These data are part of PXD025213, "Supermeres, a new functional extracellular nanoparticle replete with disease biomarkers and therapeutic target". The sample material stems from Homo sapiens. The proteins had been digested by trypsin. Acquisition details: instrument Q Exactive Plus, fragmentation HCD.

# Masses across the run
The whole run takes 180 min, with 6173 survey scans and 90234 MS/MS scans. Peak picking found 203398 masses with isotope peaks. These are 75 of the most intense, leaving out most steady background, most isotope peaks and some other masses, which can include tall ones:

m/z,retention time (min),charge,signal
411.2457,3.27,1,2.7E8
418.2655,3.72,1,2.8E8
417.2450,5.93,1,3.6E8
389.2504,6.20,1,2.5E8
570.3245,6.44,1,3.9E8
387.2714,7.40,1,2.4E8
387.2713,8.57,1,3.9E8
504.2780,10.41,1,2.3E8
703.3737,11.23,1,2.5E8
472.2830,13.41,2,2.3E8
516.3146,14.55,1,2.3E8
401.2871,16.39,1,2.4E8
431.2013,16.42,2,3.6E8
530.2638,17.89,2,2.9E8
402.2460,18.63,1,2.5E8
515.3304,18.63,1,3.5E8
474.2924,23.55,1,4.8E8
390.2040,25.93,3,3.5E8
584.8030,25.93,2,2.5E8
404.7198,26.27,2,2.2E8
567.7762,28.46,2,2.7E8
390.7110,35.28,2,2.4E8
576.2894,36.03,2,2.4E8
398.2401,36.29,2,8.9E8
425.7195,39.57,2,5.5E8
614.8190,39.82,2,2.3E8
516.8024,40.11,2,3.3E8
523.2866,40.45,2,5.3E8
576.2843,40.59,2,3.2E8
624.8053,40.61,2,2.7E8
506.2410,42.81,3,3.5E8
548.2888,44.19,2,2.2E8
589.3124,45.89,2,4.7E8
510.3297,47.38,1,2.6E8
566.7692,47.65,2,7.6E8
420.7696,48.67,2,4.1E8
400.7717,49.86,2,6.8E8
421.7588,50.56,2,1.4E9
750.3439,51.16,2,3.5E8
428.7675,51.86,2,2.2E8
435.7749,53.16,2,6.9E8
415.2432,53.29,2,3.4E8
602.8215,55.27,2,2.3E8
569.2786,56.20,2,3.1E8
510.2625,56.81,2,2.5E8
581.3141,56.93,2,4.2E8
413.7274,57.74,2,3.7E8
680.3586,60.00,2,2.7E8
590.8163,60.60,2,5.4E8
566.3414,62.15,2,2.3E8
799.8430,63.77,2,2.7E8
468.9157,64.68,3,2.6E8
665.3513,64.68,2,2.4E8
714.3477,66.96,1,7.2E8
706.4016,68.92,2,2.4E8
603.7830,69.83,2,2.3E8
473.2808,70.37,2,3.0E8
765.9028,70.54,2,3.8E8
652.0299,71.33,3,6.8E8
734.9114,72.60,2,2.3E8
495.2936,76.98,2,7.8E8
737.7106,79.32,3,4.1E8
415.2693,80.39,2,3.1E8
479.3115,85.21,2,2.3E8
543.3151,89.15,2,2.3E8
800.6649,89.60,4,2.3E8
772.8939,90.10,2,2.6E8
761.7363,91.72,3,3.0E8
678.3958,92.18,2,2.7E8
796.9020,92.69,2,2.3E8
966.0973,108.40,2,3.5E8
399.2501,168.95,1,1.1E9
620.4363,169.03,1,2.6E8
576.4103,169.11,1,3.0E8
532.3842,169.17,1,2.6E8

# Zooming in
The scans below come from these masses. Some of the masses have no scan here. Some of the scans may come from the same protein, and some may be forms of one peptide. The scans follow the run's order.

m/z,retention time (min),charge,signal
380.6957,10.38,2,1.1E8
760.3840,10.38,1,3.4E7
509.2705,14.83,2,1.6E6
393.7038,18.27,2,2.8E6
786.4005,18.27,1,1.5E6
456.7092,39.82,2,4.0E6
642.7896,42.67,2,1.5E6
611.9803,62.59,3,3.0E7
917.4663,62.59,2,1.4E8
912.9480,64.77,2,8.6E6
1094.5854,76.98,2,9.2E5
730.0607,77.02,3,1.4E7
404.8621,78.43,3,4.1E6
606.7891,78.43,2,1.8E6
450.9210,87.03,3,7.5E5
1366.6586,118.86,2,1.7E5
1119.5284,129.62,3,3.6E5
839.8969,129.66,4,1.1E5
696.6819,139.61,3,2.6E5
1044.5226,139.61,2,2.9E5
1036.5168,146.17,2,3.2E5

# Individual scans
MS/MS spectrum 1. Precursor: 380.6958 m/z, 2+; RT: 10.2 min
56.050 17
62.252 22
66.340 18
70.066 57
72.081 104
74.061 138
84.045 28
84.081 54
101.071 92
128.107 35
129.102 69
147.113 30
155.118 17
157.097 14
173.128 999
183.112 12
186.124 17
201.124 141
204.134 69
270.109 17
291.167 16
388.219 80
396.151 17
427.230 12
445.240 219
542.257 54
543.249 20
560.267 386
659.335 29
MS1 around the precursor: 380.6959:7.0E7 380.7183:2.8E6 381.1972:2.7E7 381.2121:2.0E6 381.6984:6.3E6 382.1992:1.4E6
Peaks accounted for: imm. P (70.066), imm. V (72.081), a1 (74.061), imm. K-NH3 (84.081), y1-H2O (129.102), y1 (147.113), a2 (173.128), b2-H2O (183.112), y2-H2O (186.124), b2 (201.124), y2 (204.134), internal DGP (270.109), y3 (291.167), y4 (388.219), y5-H2O (427.230), y5 (445.240), y6-H2O (542.257), y6 (560.267), y7 (659.335)
Peptide call: TVDGPSGK, 99%
From: Glyceraldehyde-3-phosphate dehydrogenase (GAPDH, P04406)

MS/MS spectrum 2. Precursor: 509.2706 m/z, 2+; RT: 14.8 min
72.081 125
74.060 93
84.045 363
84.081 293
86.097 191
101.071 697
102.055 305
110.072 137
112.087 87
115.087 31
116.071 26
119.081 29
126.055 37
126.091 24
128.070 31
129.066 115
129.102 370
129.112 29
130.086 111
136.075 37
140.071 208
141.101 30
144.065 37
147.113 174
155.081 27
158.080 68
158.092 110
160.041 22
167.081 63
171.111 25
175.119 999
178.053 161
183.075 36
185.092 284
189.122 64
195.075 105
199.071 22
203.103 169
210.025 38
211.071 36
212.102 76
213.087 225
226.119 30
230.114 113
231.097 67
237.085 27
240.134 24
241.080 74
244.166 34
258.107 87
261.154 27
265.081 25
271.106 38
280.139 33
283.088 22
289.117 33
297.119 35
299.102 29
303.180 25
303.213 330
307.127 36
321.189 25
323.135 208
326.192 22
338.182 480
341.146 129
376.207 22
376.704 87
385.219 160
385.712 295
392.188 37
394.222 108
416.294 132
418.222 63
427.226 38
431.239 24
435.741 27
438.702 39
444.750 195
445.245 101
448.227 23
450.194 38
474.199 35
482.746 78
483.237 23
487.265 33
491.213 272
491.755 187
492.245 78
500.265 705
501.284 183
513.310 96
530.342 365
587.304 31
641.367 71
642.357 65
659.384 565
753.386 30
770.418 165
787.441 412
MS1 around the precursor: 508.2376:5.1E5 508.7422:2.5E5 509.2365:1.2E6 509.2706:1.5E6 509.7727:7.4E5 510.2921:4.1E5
Peaks accounted for: imm. T (74.060), imm. E-H2O (84.045), imm. K-NH3 (84.081), imm. L/I (86.097), imm. Q (101.071), a1 (102.055), imm. R-NH3 (112.087), imm. R (129.112), y1-NH3 (158.092), y1 (175.119), a2 (203.103), internal TQ-H2O (212.102), b2-H2O (213.087), internal TQ (230.114), b2 (231.097), internal QE (258.107), y2 (303.213), y5-H2O++ (321.189), b3-H2O (341.146), y6-H2O++ (385.219), y6-NH3++ (385.712), y6++ (394.222), y3 (416.294), y7-H2O++ (435.741), y7++ (444.750), precursor-H2O++ (500.265), y4-NH3 (513.310), y4 (530.342), y5-H2O (641.367), y5-NH3 (642.357), y5 (659.384), y6-NH3 (770.418), y6 (787.441)
Peptide call: ETQENIKR, 99%
From: Thimet oligopeptidase (THOP1, P52888)

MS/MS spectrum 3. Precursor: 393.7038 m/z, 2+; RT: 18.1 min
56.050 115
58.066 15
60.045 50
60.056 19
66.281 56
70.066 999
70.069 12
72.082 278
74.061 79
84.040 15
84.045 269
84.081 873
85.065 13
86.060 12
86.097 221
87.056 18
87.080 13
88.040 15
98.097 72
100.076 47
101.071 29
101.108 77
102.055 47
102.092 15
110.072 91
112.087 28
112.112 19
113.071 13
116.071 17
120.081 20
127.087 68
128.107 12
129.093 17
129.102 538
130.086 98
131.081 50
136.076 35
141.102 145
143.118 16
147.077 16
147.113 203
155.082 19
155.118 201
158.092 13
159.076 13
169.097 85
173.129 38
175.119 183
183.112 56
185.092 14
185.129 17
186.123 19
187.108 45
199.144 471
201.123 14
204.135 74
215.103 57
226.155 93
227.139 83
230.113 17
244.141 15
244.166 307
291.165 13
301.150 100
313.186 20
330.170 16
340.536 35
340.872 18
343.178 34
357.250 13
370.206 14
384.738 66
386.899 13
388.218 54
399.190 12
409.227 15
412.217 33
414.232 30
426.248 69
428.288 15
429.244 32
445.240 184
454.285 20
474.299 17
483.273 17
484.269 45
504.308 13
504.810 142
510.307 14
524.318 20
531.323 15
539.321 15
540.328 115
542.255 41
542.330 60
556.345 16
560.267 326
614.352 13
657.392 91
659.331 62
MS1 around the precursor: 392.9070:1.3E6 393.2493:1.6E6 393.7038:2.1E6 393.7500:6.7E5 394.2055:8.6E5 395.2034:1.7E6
Compared with scan 1, this peptide measures about 26.02 Da heavier. The peaks in common include that scan's y1, y2, y3, y4, y5, y6 and y7. Moved by the same mass: that scan's b2 to 227.139.
Peaks accounted for: imm. S (60.045), imm. P (70.066), imm. V (72.082), imm. T (74.061), imm. K-NH3 (84.081), imm. D (88.040), a1 (100.076), imm. K (101.108), y1-H2O (129.102), y1-NH3 (130.086), y1 (147.113), y2-H2O (186.123), y2-NH3 (187.108), a2 (199.144), y2 (204.135), b2 (227.139), y3 (291.165), y7++ (330.170), y4-H2O (370.206), y4 (388.218), b4 (399.190), y5 (445.240), y6-H2O (542.255), y6 (560.267), y7 (659.331)
Peptide call: [+26.0157]-TVDGPSGK, 85%
From: Glyceraldehyde-3-phosphate dehydrogenase (GAPDH, P04406)

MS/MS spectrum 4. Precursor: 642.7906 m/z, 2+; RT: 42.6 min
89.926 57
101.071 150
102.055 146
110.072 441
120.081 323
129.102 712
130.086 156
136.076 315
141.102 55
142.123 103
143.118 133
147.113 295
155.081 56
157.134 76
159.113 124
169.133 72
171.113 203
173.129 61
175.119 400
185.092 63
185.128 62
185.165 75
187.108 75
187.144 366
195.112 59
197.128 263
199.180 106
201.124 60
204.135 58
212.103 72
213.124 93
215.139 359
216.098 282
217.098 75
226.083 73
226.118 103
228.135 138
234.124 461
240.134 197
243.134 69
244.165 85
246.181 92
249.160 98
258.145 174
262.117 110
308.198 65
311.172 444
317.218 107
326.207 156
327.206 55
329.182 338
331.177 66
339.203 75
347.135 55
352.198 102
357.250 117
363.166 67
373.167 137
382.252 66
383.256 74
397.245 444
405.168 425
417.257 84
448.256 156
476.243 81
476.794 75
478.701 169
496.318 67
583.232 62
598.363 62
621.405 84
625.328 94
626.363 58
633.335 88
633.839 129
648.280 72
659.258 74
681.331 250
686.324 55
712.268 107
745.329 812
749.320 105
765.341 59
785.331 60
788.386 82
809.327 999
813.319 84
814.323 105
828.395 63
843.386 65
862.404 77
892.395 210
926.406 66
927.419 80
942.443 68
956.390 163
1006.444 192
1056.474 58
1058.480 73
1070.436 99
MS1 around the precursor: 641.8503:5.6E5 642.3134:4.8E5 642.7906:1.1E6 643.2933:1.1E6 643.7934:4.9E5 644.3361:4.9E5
Peaks accounted for: imm. E (102.055), imm. F (120.081), y1 (175.119), a2 (187.144), b2-H2O (197.128), b2 (215.139), b3-H2O (311.172), b3 (329.182), internal TNF (363.166), y6-CH4SO++ (373.167), y6++ (405.168), y7++ (478.701), y4 (583.232), y5-CH4SO (648.280), y5 (712.268), y6-CH4SO (745.329), y6 (809.327), y7-CH4SO (892.395), y7 (956.390), y8-CH4SO (1006.444), y8 (1070.436)
Peptide call: LTNFPEM[+15.9949]M[+15.9949]NR, 99%
From: COP9 signalosome complex subunit 2 (COPS2, P61201)

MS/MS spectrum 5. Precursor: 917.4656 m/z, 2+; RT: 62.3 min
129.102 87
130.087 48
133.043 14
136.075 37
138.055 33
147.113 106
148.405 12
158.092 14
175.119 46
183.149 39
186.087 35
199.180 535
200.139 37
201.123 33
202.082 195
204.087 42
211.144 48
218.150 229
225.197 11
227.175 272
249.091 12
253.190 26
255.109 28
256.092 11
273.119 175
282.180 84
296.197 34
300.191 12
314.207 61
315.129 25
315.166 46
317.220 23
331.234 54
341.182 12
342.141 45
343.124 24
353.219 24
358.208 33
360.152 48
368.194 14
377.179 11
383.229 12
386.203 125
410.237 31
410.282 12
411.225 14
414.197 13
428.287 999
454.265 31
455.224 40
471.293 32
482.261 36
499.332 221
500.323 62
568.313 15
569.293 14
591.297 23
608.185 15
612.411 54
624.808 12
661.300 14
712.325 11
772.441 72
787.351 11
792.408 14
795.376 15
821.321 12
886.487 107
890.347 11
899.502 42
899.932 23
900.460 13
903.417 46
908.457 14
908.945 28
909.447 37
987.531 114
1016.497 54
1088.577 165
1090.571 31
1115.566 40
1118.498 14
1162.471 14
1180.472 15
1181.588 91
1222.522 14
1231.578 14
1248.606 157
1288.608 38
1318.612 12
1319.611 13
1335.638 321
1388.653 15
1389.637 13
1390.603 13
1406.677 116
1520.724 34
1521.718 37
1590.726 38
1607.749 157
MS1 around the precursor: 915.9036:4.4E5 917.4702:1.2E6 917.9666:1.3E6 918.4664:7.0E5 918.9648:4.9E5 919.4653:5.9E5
Peaks accounted for: y1-H2O (129.102), y1-NH3 (130.087), imm. C(cam) (133.043), y1 (147.113), internal NA-CO (158.092), internal PL-CO (183.149), internal NA (186.087), a2 (199.180), y2-H2O (200.139), y2-NH3 (201.123), internal SN (202.082), internal PL (211.144), y2 (218.150), b2 (227.175), internal SNA-H2O (255.109), internal SNA (273.119), internal LAP (282.180), b3-H2O (296.197), b3 (314.207), internal ISN (315.166), y3 (331.234), internal APLA (353.219), internal SNAS (360.152), internal ISNA (386.203), b4-H2O (410.237), b4-NH3 (411.225), y4 (428.287), b5-NH3 (482.261), b6-H2O (568.313), b6-NH3 (569.293), y6 (612.411), y11++ (624.808), y7 (772.441), y15-H2O++ (795.376), y8 (886.487), precursor-H2O++ (908.457), precursor-NH3++ (908.945), precursor-NH3++ isotope (909.447), y9 (987.531), y10 (1088.577), b11 (1222.522), y11-NH3 (1231.578), y11 (1248.606), y12-NH3 (1318.612), y12-NH3 isotope (1319.611), y12 (1335.638), y13 (1406.677), y14 (1520.724), y14 isotope (1521.718), y15-NH3 (1590.726), y15 (1607.749)
Peptide call: IISNASC[+57.0215]TTNC[+57.0215]LAPLAK, 99%
From: Glyceraldehyde-3-phosphate dehydrogenase (GAPDH, P04406)

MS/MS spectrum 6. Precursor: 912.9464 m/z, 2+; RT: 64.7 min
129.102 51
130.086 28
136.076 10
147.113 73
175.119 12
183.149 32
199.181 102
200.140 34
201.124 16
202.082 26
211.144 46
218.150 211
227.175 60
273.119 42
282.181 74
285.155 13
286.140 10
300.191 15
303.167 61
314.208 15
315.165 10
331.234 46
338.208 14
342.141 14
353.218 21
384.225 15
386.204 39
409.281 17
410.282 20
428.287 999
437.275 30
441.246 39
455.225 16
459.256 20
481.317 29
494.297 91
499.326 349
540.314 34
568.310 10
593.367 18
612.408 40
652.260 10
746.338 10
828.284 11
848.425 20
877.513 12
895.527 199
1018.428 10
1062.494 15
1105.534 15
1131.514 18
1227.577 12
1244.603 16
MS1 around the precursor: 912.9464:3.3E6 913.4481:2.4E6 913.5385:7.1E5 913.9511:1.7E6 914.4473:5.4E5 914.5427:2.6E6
Against scan 5, the neutral mass is about 9.04 Da lighter. The peaks in common include that scan's b2, b3, y1, y2, y3, y4 and y6.
Peaks accounted for: y1-H2O (129.102), y1-NH3 (130.086), y1 (147.113), internal PL-CO (183.149), a2 (199.181), y2-H2O (200.140), y2-NH3 (201.124), internal SN (202.082), internal PL (211.144), y2 (218.150), b2 (227.175), internal SNA (273.119), internal LAP (282.181), b3 (314.208), internal ISN (315.165), y3 (331.234), internal APLA (353.218), internal ISNA (386.204), y4 (428.287), y5 (499.326), b6-H2O (568.310), y6 (612.408), b10 (1062.494)
Peptide call: IISNASC[+57.0215]TTNC[+47.9847]LAPLAK, 85%
From: Glyceraldehyde-3-phosphate dehydrogenase (GAPDH, P04406)

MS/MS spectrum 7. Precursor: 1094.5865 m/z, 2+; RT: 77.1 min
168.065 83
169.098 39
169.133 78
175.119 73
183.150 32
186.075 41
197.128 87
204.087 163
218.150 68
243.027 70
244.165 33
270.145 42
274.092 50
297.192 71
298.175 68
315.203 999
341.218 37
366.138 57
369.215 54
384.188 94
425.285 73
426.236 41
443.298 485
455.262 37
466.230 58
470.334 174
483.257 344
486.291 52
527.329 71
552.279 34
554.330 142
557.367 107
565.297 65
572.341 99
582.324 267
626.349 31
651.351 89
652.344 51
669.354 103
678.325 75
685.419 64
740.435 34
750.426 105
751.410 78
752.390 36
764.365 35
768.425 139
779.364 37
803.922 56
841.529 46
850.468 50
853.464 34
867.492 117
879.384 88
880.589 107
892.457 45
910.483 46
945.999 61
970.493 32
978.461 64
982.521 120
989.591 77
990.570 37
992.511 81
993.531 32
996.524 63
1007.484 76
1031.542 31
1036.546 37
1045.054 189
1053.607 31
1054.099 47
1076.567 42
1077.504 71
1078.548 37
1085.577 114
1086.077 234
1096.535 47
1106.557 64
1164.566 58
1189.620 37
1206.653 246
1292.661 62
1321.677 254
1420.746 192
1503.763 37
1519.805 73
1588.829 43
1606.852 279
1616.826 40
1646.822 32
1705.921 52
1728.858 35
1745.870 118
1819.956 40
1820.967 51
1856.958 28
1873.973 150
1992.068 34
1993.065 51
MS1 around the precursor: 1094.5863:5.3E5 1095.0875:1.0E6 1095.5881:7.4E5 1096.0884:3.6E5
Peaks accounted for: internal PA (169.098), a2 (169.133), b2 (197.128), y2 (218.150), internal PTA (270.145), y3-H2O (297.192), b3 (298.175), y3 (315.203), a4 (341.218), b4 (369.215), internal PTAN (384.188), y4-H2O (425.285), internal EKPA (426.236), y4 (443.298), a5 (455.262), b5-NH3 (466.230), b5 (483.257), internal RLEK (527.329), y5-H2O (554.330), b6-NH3 (565.297), y5 (572.341), b6 (582.324), b7-H2O (651.351), y11-H2O++ (652.344), b7 (669.354), y6 (685.419), a8 (740.435), b8-H2O (750.426), b8-NH3 (751.410), b8 (768.425), y14++ (803.922), y7 (841.529), b9-NH3 (850.468), y15++ (853.464), b9 (867.492), y16++ (910.483), y17++ (945.999), b10 (982.521), y8 (992.511), y18++ (996.524), y19-NH3++ (1036.546), y19++ (1045.054), precursor-H2O++ (1085.577), precursor-NH3++ (1086.077), y10-NH3 (1189.620), y10 (1206.653), y11 (1321.677), y12 (1420.746), b14 (1503.763), y13 (1519.805), y14-H2O (1588.829), y14 (1606.852), b15 (1616.826), y15 (1705.921), b16-NH3 (1728.858), b16 (1745.870), y16 (1819.956), y16 isotope (1820.967), b17-NH3 (1856.958), b17 (1873.973), y18 (1992.068), y18 isotope (1993.065)
Peptide call: VPTANVSVVDLTC[+47.9847]RLEKPAK, 90%
From: Glyceraldehyde-3-phosphate dehydrogenase (GAPDH, P04406)

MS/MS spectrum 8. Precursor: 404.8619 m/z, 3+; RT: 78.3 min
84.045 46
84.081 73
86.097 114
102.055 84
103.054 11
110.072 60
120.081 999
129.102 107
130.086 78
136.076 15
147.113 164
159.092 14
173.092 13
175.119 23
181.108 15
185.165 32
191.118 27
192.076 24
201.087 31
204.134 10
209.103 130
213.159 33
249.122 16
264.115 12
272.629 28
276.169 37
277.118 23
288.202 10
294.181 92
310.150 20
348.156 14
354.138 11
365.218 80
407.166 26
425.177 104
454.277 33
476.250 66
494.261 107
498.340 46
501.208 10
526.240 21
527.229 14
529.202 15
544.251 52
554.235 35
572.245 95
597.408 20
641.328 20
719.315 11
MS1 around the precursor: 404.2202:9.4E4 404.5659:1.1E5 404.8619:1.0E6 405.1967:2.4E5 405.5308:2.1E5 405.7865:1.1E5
Peaks accounted for: imm. E-H2O (84.045), imm. K-NH3 (84.081), imm. E (102.055), imm. H (110.072), imm. F (120.081), y1-H2O (129.102), y1-NH3 (130.086), y1 (147.113), internal EA-CO (173.092), a2 (181.108), internal EA (201.087), b2 (209.103), internal FE-CO (249.122), y2-H2O (276.169), internal FE (277.118), y2 (294.181), b3 (310.150), internal FEA (348.156), internal HTD (354.138), y3 (365.218), b4-H2O (407.166), b4 (425.177), y4-H2O (476.250), y4 (494.261), internal HTDF (501.208), a5 (544.251), b5-H2O (554.235), b5 (572.245), y5 (641.328), b6 (719.315)
Peptide call: AHTDFFEAFK, 99%
From: COP9 signalosome complex subunit 2 (COPS2, P61201)

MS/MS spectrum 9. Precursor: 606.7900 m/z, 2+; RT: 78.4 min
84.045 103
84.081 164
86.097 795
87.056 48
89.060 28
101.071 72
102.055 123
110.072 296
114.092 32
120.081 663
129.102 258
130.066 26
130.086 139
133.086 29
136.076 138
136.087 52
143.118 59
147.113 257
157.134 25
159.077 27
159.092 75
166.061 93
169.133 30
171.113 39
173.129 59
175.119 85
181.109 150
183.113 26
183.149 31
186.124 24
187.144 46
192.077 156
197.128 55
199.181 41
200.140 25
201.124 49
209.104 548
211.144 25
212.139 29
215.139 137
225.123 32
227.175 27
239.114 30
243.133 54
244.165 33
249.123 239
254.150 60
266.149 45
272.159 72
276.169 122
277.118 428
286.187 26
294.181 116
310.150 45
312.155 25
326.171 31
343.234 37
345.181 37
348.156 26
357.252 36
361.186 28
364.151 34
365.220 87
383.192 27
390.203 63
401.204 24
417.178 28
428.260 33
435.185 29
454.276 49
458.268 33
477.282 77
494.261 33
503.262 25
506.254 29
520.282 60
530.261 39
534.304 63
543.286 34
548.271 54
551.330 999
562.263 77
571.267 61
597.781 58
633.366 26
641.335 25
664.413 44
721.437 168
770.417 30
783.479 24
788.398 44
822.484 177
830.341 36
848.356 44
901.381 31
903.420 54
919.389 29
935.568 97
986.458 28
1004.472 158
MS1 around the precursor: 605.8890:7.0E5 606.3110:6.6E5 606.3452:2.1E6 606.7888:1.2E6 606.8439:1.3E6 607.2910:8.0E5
Same neutral mass as scan 8, in a different charge state and at about the same time. Recurring here: scan 8's b2, b3, y1, y2, y3, y4 and y5.
Peaks accounted for: imm. E-H2O (84.045), imm. K-NH3 (84.081), imm. E (102.055), imm. H (110.072), imm. F (120.081), y1-H2O (129.102), y1-NH3 (130.086), y1 (147.113), a2 (181.109), b2 (209.104), y2-H2O (276.169), y2 (294.181), b3 (310.150), internal FEA (348.156), internal TDF (364.151), y3 (365.220), y4 (494.261), y9-H2O++ (562.263), y9++ (571.267), precursor-H2O++ (597.781), y5 (641.335), y6 (788.398), b7-H2O (830.341), b7 (848.356), b8-H2O (901.381), y7 (903.420), b8 (919.389), y8-H2O (986.458), y8 (1004.472)
Peptide call: AHTDFFEAFK, 99%
From: COP9 signalosome complex subunit 2 (COPS2, P61201)

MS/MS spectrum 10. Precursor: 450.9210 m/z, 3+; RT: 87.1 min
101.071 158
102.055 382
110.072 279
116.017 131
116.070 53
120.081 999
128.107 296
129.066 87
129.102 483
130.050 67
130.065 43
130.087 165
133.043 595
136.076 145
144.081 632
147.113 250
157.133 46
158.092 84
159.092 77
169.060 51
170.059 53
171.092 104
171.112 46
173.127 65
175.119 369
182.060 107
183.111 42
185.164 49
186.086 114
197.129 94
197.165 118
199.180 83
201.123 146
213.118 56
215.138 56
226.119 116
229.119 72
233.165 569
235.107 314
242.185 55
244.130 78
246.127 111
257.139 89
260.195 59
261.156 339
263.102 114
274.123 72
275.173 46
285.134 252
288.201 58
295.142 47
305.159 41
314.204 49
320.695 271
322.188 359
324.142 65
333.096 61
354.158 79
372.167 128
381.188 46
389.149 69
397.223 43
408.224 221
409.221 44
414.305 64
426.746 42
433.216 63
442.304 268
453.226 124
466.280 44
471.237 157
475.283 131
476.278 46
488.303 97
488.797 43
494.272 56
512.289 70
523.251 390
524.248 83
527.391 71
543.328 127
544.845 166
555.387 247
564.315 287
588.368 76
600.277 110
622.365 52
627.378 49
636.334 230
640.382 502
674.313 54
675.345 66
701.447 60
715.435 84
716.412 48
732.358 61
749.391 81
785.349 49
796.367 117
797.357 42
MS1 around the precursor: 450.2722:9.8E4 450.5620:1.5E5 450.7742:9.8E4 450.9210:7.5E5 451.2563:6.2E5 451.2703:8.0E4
Peaks accounted for: imm. F (120.081), y1-H2O (129.102), y1-NH3 (130.087), imm. C(cam) (133.043), y1 (147.113), b2 (242.185), y2-NH3 (244.130), y2 (261.156), internal C[+57.0215]ID (389.149), y3 (408.224), a4 (414.305), b4 (442.304), y4 (523.251), a5 (527.391), b5 (555.387), y5 (636.334), y6 (796.367)
Peptide call: KLSLLC[+57.0215]IDFNK, 99%
From: Thimet oligopeptidase (THOP1, P52888)
Likely co-fragmented peptide: HFSVEGQLEFR, 3+, precursor 450.23. Ions: y1 (175.119), b2 (285.134), y2 (322.188), b3 (372.167), b4 (471.237), y4 (564.315), b5 (600.277), y6 (749.391)

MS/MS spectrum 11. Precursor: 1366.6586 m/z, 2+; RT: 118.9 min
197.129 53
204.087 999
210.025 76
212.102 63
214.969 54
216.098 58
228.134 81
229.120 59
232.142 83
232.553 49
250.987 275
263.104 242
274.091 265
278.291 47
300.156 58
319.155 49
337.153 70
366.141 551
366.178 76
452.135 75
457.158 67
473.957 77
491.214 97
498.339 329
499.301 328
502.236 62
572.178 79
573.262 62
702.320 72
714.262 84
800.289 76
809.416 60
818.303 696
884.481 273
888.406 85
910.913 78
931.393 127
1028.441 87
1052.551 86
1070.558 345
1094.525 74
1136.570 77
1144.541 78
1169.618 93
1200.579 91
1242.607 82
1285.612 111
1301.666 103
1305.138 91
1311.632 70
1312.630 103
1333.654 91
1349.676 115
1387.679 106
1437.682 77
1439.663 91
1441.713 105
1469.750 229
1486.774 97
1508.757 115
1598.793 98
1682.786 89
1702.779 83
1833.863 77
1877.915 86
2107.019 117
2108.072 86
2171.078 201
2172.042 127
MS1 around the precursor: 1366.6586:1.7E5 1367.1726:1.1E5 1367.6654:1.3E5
Peaks accounted for: b2 (263.104), internal VEA (300.156), b4 (491.214), y4 (498.339), y7 (884.481), y8-H2O (1052.551), y8 (1070.558), y9 (1169.618), y11 (1469.750), y12 (1598.793), y17 (2171.078)
Peptide call: DFVEAPSQM[+15.9949]LENWVWEQEPLLR, 90%
From: Thimet oligopeptidase (THOP1, P52888)

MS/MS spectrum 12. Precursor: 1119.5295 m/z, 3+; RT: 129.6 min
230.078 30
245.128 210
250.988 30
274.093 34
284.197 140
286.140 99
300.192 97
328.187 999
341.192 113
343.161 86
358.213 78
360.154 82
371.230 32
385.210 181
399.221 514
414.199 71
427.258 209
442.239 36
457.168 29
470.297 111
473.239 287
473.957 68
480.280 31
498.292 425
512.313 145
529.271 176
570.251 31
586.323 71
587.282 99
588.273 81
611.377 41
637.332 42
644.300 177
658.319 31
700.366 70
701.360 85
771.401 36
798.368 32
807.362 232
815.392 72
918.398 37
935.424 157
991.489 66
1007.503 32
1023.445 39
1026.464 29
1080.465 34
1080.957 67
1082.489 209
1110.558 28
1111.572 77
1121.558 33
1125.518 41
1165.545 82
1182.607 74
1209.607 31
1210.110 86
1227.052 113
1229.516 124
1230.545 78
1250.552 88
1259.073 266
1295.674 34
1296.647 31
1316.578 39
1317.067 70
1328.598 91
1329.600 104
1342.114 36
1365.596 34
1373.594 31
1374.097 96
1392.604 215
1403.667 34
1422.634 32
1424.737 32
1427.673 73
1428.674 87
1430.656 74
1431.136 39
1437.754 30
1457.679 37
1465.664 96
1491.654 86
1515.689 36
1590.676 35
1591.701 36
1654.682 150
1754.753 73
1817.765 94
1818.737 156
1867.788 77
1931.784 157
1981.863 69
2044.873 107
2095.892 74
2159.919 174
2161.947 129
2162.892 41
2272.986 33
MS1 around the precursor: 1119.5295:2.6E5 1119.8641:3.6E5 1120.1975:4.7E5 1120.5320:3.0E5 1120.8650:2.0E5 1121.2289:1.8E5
Peaks accounted for: internal ND (230.078), internal PF (245.128), internal IVA (284.197), a3 (300.192), b3 (328.187), y3 (341.192), internal IND (343.161), internal PFI (358.213), internal DPF (360.154), internal DIVA (399.221), internal AIND (414.199), b4 (427.258), y4 (442.239), a5 (470.297), internal DPFI (473.239), b5-H2O (480.280), b5 (498.292), y5 (529.271), internal PFIDL (586.323), b6 (611.377), y6 (644.300), internal PFIDLN (700.366), y7 (807.362), y8-NH3 (918.398), y8 (935.424), y17++ (1080.465), y17++ isotope (1080.957), y9 (1082.489), y20-CH4SO++ (1227.052), y10 (1229.516), y20-NH3++ (1250.552), y20++ (1259.073), b12-NH3 (1295.674), y21++ (1316.578), y11-CH4SO (1328.598), y11-CH4SO isotope (1329.600), y22++ (1373.594), y22++ isotope (1374.097), y11 (1392.604), y24++ (1465.664), y12 (1491.654), y13 (1654.682), y14 (1817.765), y15-CH4SO (1867.788), y15 (1931.784), y16 (2044.873), y17 (2159.919), y18 (2272.986)
Peptide call: VDIVAINDPFIDLNYM[+31.9898]VYM[+15.9949]FQYDSTHGK, 90%
From: Glyceraldehyde-3-phosphate dehydrogenase (GAPDH, P04406)

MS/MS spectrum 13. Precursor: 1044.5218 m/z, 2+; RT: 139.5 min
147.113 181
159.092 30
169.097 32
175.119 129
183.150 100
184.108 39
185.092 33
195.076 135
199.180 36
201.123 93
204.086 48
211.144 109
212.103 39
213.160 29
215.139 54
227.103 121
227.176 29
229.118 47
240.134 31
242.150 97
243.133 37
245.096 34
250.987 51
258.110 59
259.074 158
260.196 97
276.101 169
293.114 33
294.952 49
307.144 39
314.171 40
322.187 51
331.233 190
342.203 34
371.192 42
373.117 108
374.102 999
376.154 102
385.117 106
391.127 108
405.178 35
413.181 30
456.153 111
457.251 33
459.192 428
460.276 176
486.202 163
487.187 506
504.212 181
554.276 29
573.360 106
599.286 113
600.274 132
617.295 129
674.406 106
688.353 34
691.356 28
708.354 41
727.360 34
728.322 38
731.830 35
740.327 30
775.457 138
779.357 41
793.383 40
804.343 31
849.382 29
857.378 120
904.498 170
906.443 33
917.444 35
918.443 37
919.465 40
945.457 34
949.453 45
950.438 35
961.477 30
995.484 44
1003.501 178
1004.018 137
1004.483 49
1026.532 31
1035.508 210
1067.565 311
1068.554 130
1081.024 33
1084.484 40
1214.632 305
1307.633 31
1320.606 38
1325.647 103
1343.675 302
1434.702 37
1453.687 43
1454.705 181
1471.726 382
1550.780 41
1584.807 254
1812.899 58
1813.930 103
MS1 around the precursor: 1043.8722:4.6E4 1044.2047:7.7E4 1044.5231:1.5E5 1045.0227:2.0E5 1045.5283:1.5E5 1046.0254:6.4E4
Peaks accounted for: y1 (147.113), internal LL-CO (199.180), internal DL-CO (201.123), b2-CH4SO (212.103), internal TL (215.139), internal LL (227.176), internal DL (229.118), internal LQ (242.150), internal LE (243.133), internal QE (258.110), b2-NH3 (259.074), y2 (260.196), b2 (276.101), internal YE (293.114), internal LEA (314.171), y3 (331.233), internal DLL (342.203), internal LQE (371.192), b3-H2O (373.117), b3-NH3 (374.102), internal M[+15.9949]DL (376.154), b3 (391.127), internal QEF (405.178), y4 (460.276), b4-H2O (486.202), b4-NH3 (487.187), b4 (504.212), y5 (573.360), b5-H2O (599.286), b5-NH3 (600.274), b5 (617.295), y6 (674.406), y12-H2O++ (727.360), b6-NH3 (728.322), y7 (775.457), b7-NH3 (857.378), y8 (904.498), precursor-H2O++ (1035.508), y9 (1067.565), y10 (1214.632), y11-H2O (1325.647), y11 (1343.675), y12-NH3 (1454.705), y12 (1471.726), y13 (1584.807)
Peptide call: QM[+15.9949]DLLQEFYETTLEALK, 99%
From: COP9 signalosome complex subunit 2 (COPS2, P61201)

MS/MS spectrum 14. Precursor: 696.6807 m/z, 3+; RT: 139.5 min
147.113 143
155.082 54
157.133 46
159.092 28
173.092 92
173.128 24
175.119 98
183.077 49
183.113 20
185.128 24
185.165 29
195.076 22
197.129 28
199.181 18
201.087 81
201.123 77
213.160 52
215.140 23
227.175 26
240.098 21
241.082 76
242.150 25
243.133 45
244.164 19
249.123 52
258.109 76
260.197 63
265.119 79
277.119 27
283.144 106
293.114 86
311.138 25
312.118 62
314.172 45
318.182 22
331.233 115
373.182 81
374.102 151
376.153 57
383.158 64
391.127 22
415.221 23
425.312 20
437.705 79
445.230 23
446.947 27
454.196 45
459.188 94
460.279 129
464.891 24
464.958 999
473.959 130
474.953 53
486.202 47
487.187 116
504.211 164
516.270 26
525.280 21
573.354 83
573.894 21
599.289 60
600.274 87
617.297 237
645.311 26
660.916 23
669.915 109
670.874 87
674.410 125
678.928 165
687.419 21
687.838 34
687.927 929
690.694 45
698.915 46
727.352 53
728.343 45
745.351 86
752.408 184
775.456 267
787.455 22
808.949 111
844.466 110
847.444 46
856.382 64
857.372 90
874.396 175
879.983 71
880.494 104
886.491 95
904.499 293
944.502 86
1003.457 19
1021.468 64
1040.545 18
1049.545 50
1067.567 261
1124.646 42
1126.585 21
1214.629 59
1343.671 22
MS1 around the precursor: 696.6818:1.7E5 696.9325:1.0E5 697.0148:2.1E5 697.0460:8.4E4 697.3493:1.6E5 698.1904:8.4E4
Same neutral mass as scan 13, at another charge and at about the same time. Recurring here: scan 13's y4, y5, y6, y7, y8, y9, y10 and y11.
Peaks accounted for: y1 (147.113), y2 (260.197), internal LEA (314.172), y3 (331.233), b3-NH3 (374.102), internal M[+15.9949]DL (376.153), b3 (391.127), internal TLEA (415.221), internal ETTL (445.230), y4 (460.279), b4-H2O (486.202), b4-NH3 (487.187), b4 (504.211), y9-H2O++ (525.280), y5 (573.354), b5-H2O (599.289), b5-NH3 (600.274), b5 (617.297), y6 (674.410), b6 (745.351), y7 (775.456), b7-H2O (856.382), b7-NH3 (857.372), b7 (874.396), y8-H2O (886.491), y8 (904.499), b8-H2O (1003.457), b8 (1021.468), y9-H2O (1049.545), y9 (1067.567), y10 (1214.629), y11 (1343.671)
Peptide call: QM[+15.9949]DLLQEFYETTLEALK, 99%
From: COP9 signalosome complex subunit 2 (COPS2, P61201)

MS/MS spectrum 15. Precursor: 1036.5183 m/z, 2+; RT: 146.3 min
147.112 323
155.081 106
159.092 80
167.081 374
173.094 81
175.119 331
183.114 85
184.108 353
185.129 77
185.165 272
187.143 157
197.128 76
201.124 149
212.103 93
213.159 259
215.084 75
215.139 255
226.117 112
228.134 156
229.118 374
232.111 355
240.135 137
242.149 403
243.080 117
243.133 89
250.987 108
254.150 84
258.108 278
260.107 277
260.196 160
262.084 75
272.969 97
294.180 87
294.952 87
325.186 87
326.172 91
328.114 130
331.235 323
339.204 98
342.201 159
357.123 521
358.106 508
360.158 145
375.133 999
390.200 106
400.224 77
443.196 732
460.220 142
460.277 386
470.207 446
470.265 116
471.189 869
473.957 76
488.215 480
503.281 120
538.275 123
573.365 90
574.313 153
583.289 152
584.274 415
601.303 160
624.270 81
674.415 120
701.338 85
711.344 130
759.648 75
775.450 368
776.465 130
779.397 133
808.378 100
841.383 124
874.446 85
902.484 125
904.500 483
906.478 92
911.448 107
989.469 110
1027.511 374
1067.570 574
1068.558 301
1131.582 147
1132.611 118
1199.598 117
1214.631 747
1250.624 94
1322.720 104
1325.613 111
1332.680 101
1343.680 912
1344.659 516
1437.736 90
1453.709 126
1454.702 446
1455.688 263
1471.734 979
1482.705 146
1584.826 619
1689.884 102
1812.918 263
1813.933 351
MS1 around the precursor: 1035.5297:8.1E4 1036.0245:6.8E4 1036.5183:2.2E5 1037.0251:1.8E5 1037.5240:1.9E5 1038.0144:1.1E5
Compared with scan 14, this peptide measures about 16.00 Da lighter. Recurring here: that scan's y4, y5, y6, y7, y8, y9, y10 and y11. Shifted by that mass: that scan's b3 to 375.133, b4 to 488.215, b5 to 601.303.
Peaks accounted for: y1 (147.112), internal AL (185.129), internal TL-CO (187.143), internal TL-H2O (197.128), internal DL-CO (201.124), internal TL (215.139), internal DL (229.118), a2 (232.111), internal LQ (242.149), b2-NH3 (243.080), internal LE (243.133), internal QE (258.108), b2 (260.107), y2 (260.196), y3 (331.235), internal DLL (342.201), b3-H2O (357.123), b3-NH3 (358.106), internal MDL (360.158), b3 (375.133), a4 (460.220), y4 (460.277), b4-H2O (470.207), internal DLLQ (470.265), b4-NH3 (471.189), b4 (488.215), y5 (573.365), b5-H2O (583.289), b5-NH3 (584.274), b5 (601.303), y6 (674.415), b6-H2O (711.344), y7 (775.450), b7-NH3 (841.383), y8 (904.500), precursor-H2O++ (1027.511), y9 (1067.570), y10 (1214.631), y11 (1343.680), y12-H2O (1453.709), y12-NH3 (1454.702), y12 (1471.734), y13 (1584.826), y15 (1812.918), y15 isotope (1813.933)
Peptide call: QMDLLQEFYETTLEALK, 99%
From: COP9 signalosome complex subunit 2 (COPS2, P61201)

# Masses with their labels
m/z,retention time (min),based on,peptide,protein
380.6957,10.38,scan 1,TVDGPSGK,GAPDH
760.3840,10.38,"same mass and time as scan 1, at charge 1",TVDGPSGK,GAPDH
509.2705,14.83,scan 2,ETQENIKR,THOP1
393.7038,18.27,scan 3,[+26.0157]-TVDGPSGK,GAPDH
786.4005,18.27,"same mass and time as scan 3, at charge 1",[+26.0157]-TVDGPSGK,GAPDH
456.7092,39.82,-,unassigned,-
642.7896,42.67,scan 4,LTNFPEM[+15.9949]M[+15.9949]NR,COPS2
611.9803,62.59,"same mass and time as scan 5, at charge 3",IISNASC[+57.0215]TTNC[+57.0215]LAPLAK,GAPDH
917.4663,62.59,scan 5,IISNASC[+57.0215]TTNC[+57.0215]LAPLAK,GAPDH
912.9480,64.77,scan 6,IISNASC[+57.0215]TTNC[+47.9847]LAPLAK,GAPDH
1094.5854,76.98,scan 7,VPTANVSVVDLTC[+47.9847]RLEKPAK,GAPDH
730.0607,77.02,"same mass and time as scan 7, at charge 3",VPTANVSVVDLTC[+47.9847]RLEKPAK,GAPDH
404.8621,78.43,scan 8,AHTDFFEAFK,COPS2
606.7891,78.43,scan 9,AHTDFFEAFK,COPS2
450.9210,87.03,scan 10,KLSLLC[+57.0215]IDFNK,THOP1
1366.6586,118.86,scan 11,DFVEAPSQM[+15.9949]LENWVWEQEPLLR,THOP1
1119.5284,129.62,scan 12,VDIVAINDPFIDLNYM[+31.9898]VYM[+15.9949]FQYDSTHGK,GAPDH
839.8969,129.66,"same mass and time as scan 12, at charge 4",VDIVAINDPFIDLNYM[+31.9898]VYM[+15.9949]FQYDSTHGK,GAPDH
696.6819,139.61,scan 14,QM[+15.9949]DLLQEFYETTLEALK,COPS2
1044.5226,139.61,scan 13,QM[+15.9949]DLLQEFYETTLEALK,COPS2
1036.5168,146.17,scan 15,QMDLLQEFYETTLEALK,COPS2

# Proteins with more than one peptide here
- Scans 1, 3, 5, 6, 7 and 12: 4 peptides of Glyceraldehyde-3-phosphate dehydrogenase (GAPDH, P04406). These scans cover residues 28-55, 146-162, 187-194 and 235-254 of its 335 residues.
- Scans 2, 10 and 11: 3 peptides of Thimet oligopeptidase (THOP1, P52888). These scans cover residues 159-166, 170-180 and 499-520 of its 689 residues.
- Scans 4, 8, 9, 13, 14 and 15: 3 peptides of COP9 signalosome complex subunit 2 (COPS2, P61201). These scans cover residues 82-91, 124-140 and 254-263 of its 443 residues.